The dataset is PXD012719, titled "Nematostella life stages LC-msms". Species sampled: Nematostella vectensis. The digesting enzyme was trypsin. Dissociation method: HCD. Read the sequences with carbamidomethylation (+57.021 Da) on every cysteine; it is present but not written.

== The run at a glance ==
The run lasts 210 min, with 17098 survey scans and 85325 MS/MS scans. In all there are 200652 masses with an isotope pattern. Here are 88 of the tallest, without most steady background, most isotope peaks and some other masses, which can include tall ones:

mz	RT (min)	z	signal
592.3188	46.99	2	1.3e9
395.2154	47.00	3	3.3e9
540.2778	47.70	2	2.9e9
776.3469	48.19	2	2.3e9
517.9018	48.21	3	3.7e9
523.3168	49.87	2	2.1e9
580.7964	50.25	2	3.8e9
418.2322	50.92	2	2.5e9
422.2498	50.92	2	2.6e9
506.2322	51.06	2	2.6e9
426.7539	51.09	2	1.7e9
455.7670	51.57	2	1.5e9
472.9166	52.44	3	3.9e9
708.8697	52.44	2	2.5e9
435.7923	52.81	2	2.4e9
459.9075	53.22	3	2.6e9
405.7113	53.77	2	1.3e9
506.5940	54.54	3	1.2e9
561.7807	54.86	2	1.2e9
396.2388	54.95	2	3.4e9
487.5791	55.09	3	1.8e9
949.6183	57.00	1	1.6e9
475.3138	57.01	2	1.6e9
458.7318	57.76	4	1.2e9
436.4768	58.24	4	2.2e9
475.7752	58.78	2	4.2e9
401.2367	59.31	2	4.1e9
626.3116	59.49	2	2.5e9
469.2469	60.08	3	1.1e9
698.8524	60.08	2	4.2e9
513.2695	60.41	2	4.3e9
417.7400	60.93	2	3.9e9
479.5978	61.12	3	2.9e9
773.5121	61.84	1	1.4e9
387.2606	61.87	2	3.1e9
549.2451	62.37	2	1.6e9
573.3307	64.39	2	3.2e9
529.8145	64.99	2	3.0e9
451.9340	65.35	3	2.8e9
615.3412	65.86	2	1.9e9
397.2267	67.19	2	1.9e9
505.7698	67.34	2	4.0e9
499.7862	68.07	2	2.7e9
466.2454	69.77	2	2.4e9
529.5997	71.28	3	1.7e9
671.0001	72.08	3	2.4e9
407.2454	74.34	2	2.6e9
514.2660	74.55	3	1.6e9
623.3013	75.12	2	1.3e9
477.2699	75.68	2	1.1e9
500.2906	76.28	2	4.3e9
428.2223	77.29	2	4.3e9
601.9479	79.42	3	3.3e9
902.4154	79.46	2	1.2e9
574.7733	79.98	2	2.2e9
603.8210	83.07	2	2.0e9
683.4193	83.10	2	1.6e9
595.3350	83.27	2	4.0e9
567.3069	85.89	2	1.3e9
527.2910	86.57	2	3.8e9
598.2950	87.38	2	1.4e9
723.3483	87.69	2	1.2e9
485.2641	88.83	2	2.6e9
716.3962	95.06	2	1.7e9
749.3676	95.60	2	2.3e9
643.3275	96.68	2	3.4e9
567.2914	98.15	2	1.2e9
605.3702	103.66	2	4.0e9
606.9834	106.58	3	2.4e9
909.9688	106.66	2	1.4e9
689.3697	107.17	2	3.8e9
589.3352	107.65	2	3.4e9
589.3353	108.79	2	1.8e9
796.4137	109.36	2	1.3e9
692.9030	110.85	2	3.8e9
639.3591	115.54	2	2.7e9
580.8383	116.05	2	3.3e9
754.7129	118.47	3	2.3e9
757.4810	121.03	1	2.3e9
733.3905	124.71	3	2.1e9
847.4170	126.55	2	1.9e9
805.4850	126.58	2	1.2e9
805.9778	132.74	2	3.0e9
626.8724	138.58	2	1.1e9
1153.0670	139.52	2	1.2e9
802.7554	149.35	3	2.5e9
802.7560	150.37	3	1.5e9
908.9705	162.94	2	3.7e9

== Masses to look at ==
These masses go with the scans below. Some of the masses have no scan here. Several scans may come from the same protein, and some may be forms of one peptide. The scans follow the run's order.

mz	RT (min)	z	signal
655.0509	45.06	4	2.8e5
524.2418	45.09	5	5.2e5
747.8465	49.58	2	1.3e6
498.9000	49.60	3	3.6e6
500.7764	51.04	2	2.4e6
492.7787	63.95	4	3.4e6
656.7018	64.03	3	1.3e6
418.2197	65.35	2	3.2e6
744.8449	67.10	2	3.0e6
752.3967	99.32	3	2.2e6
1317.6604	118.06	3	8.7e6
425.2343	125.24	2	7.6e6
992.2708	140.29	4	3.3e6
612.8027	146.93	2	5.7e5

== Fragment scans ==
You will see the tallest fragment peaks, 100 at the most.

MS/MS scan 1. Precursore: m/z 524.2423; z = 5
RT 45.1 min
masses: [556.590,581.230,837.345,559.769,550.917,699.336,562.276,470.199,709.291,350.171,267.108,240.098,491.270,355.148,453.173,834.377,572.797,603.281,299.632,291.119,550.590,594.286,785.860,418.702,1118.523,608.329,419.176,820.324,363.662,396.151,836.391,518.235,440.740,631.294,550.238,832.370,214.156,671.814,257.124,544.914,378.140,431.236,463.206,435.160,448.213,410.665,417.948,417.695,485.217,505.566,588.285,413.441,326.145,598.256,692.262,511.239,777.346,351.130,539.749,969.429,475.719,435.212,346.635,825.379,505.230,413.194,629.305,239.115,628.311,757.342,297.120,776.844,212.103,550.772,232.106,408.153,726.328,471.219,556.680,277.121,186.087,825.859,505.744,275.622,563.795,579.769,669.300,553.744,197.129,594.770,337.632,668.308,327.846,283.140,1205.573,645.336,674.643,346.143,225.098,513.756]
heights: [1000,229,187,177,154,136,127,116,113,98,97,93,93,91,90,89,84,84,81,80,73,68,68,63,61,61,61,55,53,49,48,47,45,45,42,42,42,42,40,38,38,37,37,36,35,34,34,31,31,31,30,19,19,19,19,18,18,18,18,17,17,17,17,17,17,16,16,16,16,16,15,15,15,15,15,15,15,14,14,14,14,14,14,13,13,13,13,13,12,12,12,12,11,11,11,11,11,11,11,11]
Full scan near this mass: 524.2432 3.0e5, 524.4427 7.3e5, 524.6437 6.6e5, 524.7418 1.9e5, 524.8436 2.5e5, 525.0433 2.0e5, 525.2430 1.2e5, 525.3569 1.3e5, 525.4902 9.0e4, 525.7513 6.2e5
Interpretation: HEEGQQQLPGGNHSPGQHHMQQR (prob. 99%)
From: Eukaryotic translation initiation factor 4E nuclear import factor 1 (NEMVEDRAFT_v1g248360, A7T0K1)
What each peak is: 186.087 is int(GQ); 212.103 is int(PGG); 225.098 is int(HS); 239.115 is a2; 257.124 is int(QQ); 267.108 is b2; 283.140 is int(PGQ); 291.119 is b5²⁺; 326.145 is int(PGGN); 346.143 is b6-H2O²⁺; 346.635 is b6-NH3²⁺; 350.171 is y5²⁺; 355.148 is b6²⁺; 378.140 is b3-H2O; 396.151 is b3; 410.665 is b7-NH3²⁺; 418.702 is y6²⁺; 419.176 is b7²⁺; 431.236 is y3; 435.160 is b4-H2O; 448.213 is y11³⁺; 453.173 is b4; 463.206 is int(PGGNH); 475.719 is b8²⁺; 505.230 is y13³⁺; 511.239 is y8²⁺; 550.238 is int(PGGNHS); 556.590 is y15³⁺; 559.769 is y9²⁺; 562.276 is y4; 581.230 is b5; 594.286 is y16³⁺; 594.770 is y10-NH3²⁺; 603.281 is y10²⁺; 671.814 is y11²⁺; 692.262 is b6-NH3; 699.336 is y5; 709.291 is b6; 757.342 is y13²⁺; 776.844 is y14-H2O²⁺; 777.346 is y14-NH3²⁺; 785.860 is y14²⁺; 820.324 is b7-NH3; 825.379 is y15-H2O²⁺; 825.859 is y15-NH3²⁺; 834.377 is y15²⁺; 836.391 is y6; 837.345 is b7; 1118.523 is y9; 1205.573 is y10

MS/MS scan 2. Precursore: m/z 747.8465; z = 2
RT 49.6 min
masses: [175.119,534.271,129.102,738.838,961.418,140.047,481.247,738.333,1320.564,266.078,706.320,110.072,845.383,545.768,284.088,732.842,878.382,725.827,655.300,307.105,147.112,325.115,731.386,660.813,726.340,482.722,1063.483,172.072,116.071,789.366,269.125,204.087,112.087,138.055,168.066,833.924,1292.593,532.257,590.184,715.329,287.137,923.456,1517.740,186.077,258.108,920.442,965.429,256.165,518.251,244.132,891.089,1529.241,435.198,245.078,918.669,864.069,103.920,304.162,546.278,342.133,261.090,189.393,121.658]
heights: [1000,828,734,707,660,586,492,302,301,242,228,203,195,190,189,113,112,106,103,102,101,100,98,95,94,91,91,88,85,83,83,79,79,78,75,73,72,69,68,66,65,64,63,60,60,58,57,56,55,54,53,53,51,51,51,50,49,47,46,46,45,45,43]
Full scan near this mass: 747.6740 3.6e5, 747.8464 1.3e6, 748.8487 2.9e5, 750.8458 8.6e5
Interpretation: SSTEEVRGDVMER (prob. 99%)
From: Eukaryotic translation initiation factor 4E nuclear import factor 1 (NEMVEDRAFT_v1g248360, A7T0K1)
What each peak is: 112.087 is imm. R-NH3; 175.119 is y1; 258.108 is b3-H2O; 261.090 is int(ME); 287.137 is y2-NH3; 304.162 is y2; 435.198 is y3; 481.247 is y8²⁺; 534.271 is y4; 545.768 is y9²⁺; 660.813 is y11²⁺; 706.320 is y6; 738.838 is prec-H2O²⁺; 789.366 is b7; 845.383 is y7-NH3; 961.418 is b9; 1320.564 is b12

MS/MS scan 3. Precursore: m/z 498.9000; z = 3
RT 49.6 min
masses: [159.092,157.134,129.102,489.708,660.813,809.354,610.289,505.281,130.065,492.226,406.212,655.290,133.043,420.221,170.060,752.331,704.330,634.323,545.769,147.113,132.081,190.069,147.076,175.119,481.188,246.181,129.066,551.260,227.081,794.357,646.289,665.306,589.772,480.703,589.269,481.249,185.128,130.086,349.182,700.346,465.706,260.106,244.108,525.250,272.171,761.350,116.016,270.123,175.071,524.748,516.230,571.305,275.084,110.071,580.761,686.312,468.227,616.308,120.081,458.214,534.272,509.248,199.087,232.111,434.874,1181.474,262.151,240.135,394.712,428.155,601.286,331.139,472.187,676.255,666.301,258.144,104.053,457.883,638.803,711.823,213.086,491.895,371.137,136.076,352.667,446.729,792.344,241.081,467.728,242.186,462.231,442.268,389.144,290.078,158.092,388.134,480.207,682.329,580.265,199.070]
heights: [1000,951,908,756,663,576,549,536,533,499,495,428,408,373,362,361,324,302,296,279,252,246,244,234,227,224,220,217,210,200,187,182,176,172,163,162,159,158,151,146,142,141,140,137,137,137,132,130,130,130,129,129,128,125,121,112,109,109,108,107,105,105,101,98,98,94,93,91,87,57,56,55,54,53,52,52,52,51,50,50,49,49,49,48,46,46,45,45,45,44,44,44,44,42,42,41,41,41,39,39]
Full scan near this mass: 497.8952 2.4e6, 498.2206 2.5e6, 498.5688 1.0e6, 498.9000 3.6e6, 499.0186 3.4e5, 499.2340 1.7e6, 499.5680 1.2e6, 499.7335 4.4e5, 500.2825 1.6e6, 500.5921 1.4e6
The same neutral mass as scan 2, in a different charge state and at about the same time. The peaks in common include that scan's y1, y4, y8²⁺, y9²⁺ and y11²⁺.
Interpretation: SSTEEVRGDVMER (prob. 90%)
From: Eukaryotic translation initiation factor 4E nuclear import factor 1 (NEMVEDRAFT_v1g248360, A7T0K1)
What each peak is: 104.053 is imm. M; 147.076 is a2; 158.092 is y1-NH3; 175.071 is b2; 175.119 is y1; 481.249 is y8²⁺; 534.272 is y4; 545.769 is y9²⁺; 601.286 is y10-H2O²⁺; 610.289 is y10²⁺; 660.813 is y11²⁺; 704.330 is y12²⁺

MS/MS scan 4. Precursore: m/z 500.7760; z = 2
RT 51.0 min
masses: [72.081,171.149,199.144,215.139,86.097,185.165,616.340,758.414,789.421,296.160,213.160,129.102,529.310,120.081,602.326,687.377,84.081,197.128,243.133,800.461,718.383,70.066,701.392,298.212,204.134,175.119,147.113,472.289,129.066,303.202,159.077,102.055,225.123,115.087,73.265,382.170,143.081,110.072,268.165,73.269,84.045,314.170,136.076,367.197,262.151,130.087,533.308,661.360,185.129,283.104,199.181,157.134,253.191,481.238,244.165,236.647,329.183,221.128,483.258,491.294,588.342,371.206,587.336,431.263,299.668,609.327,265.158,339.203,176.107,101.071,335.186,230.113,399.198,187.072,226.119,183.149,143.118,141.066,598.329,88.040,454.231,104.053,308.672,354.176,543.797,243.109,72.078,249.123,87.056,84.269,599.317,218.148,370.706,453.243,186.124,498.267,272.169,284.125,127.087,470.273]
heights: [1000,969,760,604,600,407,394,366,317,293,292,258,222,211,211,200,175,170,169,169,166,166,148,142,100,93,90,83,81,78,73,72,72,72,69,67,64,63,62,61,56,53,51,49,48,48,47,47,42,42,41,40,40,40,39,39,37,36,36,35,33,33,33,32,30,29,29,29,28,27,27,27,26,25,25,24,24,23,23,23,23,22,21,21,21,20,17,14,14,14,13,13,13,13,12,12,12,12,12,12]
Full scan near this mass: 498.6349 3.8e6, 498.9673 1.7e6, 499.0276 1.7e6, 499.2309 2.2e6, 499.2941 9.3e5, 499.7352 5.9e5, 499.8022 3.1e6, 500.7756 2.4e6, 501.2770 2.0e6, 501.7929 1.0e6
Interpretation: EIAASGPISR (prob. 99%)
From: Eukaryotic translation initiation factor 4E nuclear import factor 1 (NEMVEDRAFT_v1g248360, A7T0K1)
What each peak is: 70.066 is imm. P; 84.045 is imm. E-H2O; 86.097 is imm. L/I; 102.055 is a1; 175.119 is y1; 215.139 is a2; 225.123 is b2-H2O; 230.113 is int(AAS); 243.133 is b2; 262.151 is y2; 265.158 is y5²⁺; 268.165 is int(GPI); 296.160 is b3-H2O; 299.668 is y6-H2O²⁺; 308.672 is y6²⁺; 314.170 is b3; 335.186 is y7-H2O²⁺; 367.197 is b4-H2O; 370.706 is y8-H2O²⁺; 454.231 is b5-H2O; 472.289 is y4; 529.310 is y5; 598.329 is y6-H2O; 599.317 is y6-NH3; 616.340 is y6; 687.377 is y7; 758.414 is y8

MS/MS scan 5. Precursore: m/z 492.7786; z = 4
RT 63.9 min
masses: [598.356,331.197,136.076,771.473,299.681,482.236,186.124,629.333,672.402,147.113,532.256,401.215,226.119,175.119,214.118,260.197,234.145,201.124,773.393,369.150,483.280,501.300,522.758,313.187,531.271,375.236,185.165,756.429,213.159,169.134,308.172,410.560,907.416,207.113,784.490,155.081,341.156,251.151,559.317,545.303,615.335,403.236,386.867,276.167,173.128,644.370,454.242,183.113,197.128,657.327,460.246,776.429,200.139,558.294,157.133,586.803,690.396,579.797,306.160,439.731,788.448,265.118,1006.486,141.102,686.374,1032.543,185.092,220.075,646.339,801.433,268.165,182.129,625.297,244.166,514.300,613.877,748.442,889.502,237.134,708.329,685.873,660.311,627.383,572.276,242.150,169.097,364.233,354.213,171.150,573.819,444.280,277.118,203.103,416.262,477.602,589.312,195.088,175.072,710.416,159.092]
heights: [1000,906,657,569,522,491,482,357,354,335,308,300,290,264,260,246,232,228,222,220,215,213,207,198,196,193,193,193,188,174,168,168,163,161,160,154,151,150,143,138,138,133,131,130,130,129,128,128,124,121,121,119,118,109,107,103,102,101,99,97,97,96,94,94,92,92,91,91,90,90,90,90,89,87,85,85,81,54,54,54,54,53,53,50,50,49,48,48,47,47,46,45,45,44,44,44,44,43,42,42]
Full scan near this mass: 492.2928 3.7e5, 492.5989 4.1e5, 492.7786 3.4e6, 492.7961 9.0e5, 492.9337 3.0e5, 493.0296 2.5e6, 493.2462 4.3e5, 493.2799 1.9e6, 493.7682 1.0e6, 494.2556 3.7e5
Interpretation: SSGHLPEKPQPVIPGLPSK (prob. 99%)
From: Eukaryotic translation initiation factor 4E nuclear import factor 1 (NEMVEDRAFT_v1g248360, A7T0K1)
What each peak is: 147.113 is y1; 175.072 is b2; 234.145 is y2; 242.150 is y5-H2O²⁺; 268.165 is int(IPG); 299.681 is y6²⁺; 308.172 is int(GHL); 313.187 is y3-H2O; 331.197 is y3; 341.156 is a4; 354.213 is int(KPQ); 369.150 is b4; 386.867 is b11³⁺; 444.280 is y4; 454.242 is a5; 482.236 is b5; 501.300 is y5; 522.758 is b10-NH3²⁺; 531.271 is b10²⁺; 579.797 is b11²⁺; 598.356 is y6; 629.333 is b12²⁺; 685.873 is b13²⁺; 708.329 is b7

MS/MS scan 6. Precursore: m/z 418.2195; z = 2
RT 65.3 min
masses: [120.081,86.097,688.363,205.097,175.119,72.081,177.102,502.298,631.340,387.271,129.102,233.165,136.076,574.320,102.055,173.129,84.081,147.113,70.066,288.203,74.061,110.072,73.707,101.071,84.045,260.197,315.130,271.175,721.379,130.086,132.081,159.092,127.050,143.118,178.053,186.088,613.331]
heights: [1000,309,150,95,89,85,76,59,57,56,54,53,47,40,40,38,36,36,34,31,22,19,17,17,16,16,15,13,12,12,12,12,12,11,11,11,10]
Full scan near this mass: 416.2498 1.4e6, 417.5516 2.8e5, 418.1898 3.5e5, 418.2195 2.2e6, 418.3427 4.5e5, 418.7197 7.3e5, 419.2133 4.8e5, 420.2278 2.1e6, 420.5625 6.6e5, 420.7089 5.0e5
Interpretation: FGEDVLR (prob. 99%)
From: Eukaryotic translation initiation factor 4E nuclear import factor 1 (NEMVEDRAFT_v1g248360, A7T0K1)
What each peak is: 72.081 is imm. V; 84.045 is imm. E-H2O; 86.097 is imm. L/I; 102.055 is imm. E; 120.081 is imm. F; 175.119 is y1; 177.102 is a2; 205.097 is b2; 271.175 is y2-NH3; 288.203 is y2; 387.271 is y3; 502.298 is y4; 613.331 is y5-H2O; 631.340 is y5; 688.363 is y6

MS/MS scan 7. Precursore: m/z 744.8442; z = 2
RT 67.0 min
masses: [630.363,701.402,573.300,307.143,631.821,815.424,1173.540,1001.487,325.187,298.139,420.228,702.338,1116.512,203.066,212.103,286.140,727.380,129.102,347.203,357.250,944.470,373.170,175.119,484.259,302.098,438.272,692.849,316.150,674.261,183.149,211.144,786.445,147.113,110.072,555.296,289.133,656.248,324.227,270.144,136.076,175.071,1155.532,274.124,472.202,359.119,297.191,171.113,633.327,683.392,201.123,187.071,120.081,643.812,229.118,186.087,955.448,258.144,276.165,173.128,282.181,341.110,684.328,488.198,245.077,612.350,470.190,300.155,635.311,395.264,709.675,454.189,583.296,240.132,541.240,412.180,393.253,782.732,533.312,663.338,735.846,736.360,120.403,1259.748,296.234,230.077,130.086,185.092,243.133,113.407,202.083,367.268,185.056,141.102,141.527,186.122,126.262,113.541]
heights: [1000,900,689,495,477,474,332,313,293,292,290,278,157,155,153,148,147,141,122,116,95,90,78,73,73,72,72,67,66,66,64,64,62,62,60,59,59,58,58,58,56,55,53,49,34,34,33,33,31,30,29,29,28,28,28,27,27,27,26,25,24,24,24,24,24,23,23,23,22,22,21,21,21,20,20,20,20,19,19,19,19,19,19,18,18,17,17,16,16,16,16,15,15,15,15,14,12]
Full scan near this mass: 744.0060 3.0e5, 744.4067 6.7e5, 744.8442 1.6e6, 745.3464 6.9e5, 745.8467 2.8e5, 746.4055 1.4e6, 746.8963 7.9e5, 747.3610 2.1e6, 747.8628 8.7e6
Interpretation: DSLGDGEIEPEATR (prob. 99%)
From: Eukaryotic translation initiation factor 4E nuclear import factor 1 (NEMVEDRAFT_v1g248360, A7T0K1)
What each peak is: 175.071 is a2; 175.119 is y1; 185.056 is b2-H2O; 203.066 is b2; 230.077 is int(GDG); 240.132 is int(SLG-H2O); 258.144 is int(SLG); 276.165 is y2; 286.140 is int(LGD); 298.139 is b3-H2O; 300.155 is int(GEI); 302.098 is int(DGE); 316.150 is b3; 347.203 is y3; 359.119 is int(GDGE); 373.170 is b4; 470.190 is b5-H2O; 488.198 is b5; 573.300 is y5; 643.812 is y12²⁺; 656.248 is b7-H2O; 674.261 is b7; 684.328 is y6-H2O; 702.338 is y6; 735.846 is prec-H2O²⁺; 815.424 is y7; 944.470 is y8; 1001.487 is y9; 1116.512 is y10; 1155.532 is y11-H2O; 1173.540 is y11

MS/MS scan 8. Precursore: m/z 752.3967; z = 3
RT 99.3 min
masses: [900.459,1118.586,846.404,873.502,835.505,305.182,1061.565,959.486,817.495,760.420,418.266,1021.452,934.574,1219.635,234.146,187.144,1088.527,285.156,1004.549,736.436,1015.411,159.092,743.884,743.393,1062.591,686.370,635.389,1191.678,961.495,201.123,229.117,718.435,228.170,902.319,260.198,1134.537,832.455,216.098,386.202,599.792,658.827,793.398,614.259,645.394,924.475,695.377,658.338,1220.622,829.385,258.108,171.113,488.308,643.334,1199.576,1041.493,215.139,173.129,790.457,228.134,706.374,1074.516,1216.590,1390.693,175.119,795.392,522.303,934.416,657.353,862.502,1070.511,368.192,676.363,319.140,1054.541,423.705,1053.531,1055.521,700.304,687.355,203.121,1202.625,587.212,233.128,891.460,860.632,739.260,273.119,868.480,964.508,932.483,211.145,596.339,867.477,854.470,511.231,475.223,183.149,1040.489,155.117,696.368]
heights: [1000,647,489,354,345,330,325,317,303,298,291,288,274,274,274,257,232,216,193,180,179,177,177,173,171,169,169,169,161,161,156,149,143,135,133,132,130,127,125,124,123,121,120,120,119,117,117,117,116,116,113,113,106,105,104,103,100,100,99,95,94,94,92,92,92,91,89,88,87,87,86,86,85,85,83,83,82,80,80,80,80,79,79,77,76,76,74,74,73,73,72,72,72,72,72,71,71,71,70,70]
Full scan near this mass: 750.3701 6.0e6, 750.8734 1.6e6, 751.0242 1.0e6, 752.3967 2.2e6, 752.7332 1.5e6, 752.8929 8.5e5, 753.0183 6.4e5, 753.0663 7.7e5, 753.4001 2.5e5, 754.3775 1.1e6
Interpretation: IDVKPLLENVLSSEKDDNAR (prob. 90%)
From: Eukaryotic translation initiation factor 4E nuclear import factor 1 (NEMVEDRAFT_v1g248360, A7T0K1)
What each peak is: 175.119 is y1; 201.123 is a2; 229.117 is b2; 475.223 is y4; 511.231 is y9²⁺; 676.363 is y18³⁺; 760.420 is b14-H2O²⁺; 795.392 is y14²⁺; 829.385 is y7-H2O; 891.460 is y16-H2O²⁺; 900.459 is y16²⁺; 934.416 is y8; 964.508 is y17²⁺; 1021.452 is y9; 1134.537 is y10; 1216.590 is y11-NH3

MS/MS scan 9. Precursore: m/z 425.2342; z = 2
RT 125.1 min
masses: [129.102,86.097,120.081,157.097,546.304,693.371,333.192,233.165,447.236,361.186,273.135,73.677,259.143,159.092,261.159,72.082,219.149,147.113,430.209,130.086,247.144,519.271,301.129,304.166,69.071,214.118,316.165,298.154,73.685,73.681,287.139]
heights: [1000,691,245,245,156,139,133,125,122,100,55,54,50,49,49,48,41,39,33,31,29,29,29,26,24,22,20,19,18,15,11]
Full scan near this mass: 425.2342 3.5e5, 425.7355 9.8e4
Interpretation: KSSRENK picked at isotope +1 (prob. 50%)
From: DUF3456 domain-containing protein (NEMVEDRAFT_v1g214058, A7SLC4), if the peptide is right
What each peak is: 129.102 is y1-H2O; 130.086 is y1-NH3; 147.113 is y1; 261.159 is y2; 546.304 is y4

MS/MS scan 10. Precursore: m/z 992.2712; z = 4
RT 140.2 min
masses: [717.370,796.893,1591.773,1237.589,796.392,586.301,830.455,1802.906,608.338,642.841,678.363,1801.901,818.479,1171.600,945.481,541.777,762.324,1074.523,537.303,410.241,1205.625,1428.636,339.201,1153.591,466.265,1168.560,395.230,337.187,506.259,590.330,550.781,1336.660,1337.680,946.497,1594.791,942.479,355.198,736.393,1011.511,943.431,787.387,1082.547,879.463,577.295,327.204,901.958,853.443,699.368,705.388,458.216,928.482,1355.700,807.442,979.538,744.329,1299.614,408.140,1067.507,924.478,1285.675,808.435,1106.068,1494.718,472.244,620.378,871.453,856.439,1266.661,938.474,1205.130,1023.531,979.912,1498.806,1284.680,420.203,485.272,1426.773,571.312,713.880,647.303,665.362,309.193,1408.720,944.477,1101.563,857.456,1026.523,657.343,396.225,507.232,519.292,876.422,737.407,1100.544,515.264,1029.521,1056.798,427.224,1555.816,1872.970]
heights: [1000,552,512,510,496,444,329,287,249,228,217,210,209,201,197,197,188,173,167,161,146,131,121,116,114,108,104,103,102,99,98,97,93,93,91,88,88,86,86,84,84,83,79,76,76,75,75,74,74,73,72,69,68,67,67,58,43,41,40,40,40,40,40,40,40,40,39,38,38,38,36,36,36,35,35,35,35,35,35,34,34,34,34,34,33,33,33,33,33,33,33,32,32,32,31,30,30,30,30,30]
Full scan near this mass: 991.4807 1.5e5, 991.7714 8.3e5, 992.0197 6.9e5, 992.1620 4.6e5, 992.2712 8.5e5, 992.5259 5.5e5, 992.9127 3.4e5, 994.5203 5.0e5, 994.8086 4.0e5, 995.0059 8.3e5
Interpretation: ITAADVQTAASAALAAQPTPVAAAPIPGTVYEDIPLSNMR picked at isotope +3 (prob. 95%)
From: Acetyltransferase component of pyruvate dehydrogenase complex (NEMVEDRAFT_v1g227398, A7SQK2)
What each peak is: 327.204 is int(AALA); 339.201 is b4-H2O; 355.198 is int(PGTV); 395.230 is int(PTPV); 408.140 is int(YED); 410.241 is int(PVAAA); 420.203 is y3; 466.265 is int(PTPVA); 472.244 is b5; 507.232 is y4; 537.303 is int(PTPVAA); 571.312 is b6; 647.303 is int(PGTVYE); 699.368 is b7; 717.370 is y6; 787.387 is y14-H2O²⁺; 796.392 is y14²⁺; 796.893 is y14²⁺ 13C; 830.455 is y7; 853.443 is b9-H2O; 871.453 is b9; 924.478 is b10-H2O; 928.482 is y17-NH3²⁺; 942.479 is b10; 945.481 is y8; 1011.511 is b11-H2O; 1029.521 is b11; 1074.523 is y9; 1082.547 is b12-H2O; 1100.544 is b12; 1106.068 is y21²⁺; 1153.591 is b13-H2O; 1171.600 is b13; 1205.130 is y23²⁺; 1205.625 is y23²⁺ 13C; 1237.589 is y10; 1266.661 is b14-H2O; 1284.680 is b14; 1285.675 is b14 13C; 1336.660 is y11; 1355.700 is b15; 1408.720 is b16-H2O; 1426.773 is b16; 1494.718 is y13; 1591.773 is y14; 1801.901 is y16; 1802.906 is y16 13C; 1872.970 is y17

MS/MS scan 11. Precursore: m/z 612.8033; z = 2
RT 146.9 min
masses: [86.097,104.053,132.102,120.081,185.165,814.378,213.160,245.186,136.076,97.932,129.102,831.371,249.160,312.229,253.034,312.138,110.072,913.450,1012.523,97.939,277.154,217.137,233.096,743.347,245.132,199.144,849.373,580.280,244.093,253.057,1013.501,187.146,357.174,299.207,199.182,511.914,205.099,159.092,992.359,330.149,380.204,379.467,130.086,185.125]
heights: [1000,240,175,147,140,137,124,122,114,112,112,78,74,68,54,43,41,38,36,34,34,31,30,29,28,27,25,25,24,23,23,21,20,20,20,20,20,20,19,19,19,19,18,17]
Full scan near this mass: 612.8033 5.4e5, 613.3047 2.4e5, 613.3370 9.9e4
Interpretation: YLENPMTMLL (prob. 60%)
From: Acetyltransferase component of pyruvate dehydrogenase complex (NEMVEDRAFT_v1g227398, A7SQK2), if the peptide is right
What each peak is: 86.097 is imm. L/I; 104.053 is imm. M; 132.102 is y1; 136.076 is imm. Y; 205.099 is int(MT-CO); 217.137 is int(ML-CO); 233.096 is int(MT); 244.093 is int(EN); 245.132 is int(ML); 245.186 is y2; 249.160 is a2; 277.154 is b2; 312.138 is int(PMT-H2O); 330.149 is int(PMT); 357.174 is int(LEN); 831.371 is b7-H2O; 849.373 is b7

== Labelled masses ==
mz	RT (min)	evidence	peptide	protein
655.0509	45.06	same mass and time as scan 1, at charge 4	HEEGQQQLPGGNHSPGQHHMQQR	Eukaryotic translation initiation factor 4E nuclear import factor 1 (A7T0K1)
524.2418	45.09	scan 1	HEEGQQQLPGGNHSPGQHHMQQR	Eukaryotic translation initiation factor 4E nuclear import factor 1 (A7T0K1)
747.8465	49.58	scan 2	SSTEEVRGDVMER	Eukaryotic translation initiation factor 4E nuclear import factor 1 (A7T0K1)
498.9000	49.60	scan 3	SSTEEVRGDVMER	Eukaryotic translation initiation factor 4E nuclear import factor 1 (A7T0K1)
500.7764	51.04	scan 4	EIAASGPISR	Eukaryotic translation initiation factor 4E nuclear import factor 1 (A7T0K1)
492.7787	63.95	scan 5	SSGHLPEKPQPVIPGLPSK	Eukaryotic translation initiation factor 4E nuclear import factor 1 (A7T0K1)
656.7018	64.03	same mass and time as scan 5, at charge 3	SSGHLPEKPQPVIPGLPSK	Eukaryotic translation initiation factor 4E nuclear import factor 1 (A7T0K1)
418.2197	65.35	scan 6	FGEDVLR	Eukaryotic translation initiation factor 4E nuclear import factor 1 (A7T0K1)
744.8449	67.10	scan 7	DSLGDGEIEPEATR	Eukaryotic translation initiation factor 4E nuclear import factor 1 (A7T0K1)
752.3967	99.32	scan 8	IDVKPLLENVLSSEKDDNAR	Eukaryotic translation initiation factor 4E nuclear import factor 1 (A7T0K1)
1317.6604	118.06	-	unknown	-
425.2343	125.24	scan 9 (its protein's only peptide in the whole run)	KSSRENK picked at isotope +1 (uncertain)	DUF3456 domain-containing protein (A7SLC4), if the peptide is right (rests on one peptide)
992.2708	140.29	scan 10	ITAADVQTAASAALAAQPTPVAAAPIPGTVYEDIPLSNMR picked at isotope +3	Acetyltransferase component of pyruvate dehydrogenase complex (A7SQK2)
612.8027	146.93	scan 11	YLENPMTMLL (uncertain)	Acetyltransferase component of pyruvate dehydrogenase complex (A7SQK2), if the peptide is right

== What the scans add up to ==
- Scans 1, 2, 3, 4, 5, 6, 7 and 8: 7 peptides of Eukaryotic translation initiation factor 4E nuclear import factor 1 (NEMVEDRAFT_v1g248360, A7T0K1). These scans cover residues 51-64, 531-550, 607-625, 860-869, 961-973, 1035-1057 and 1251-1257 of its 1311 residues.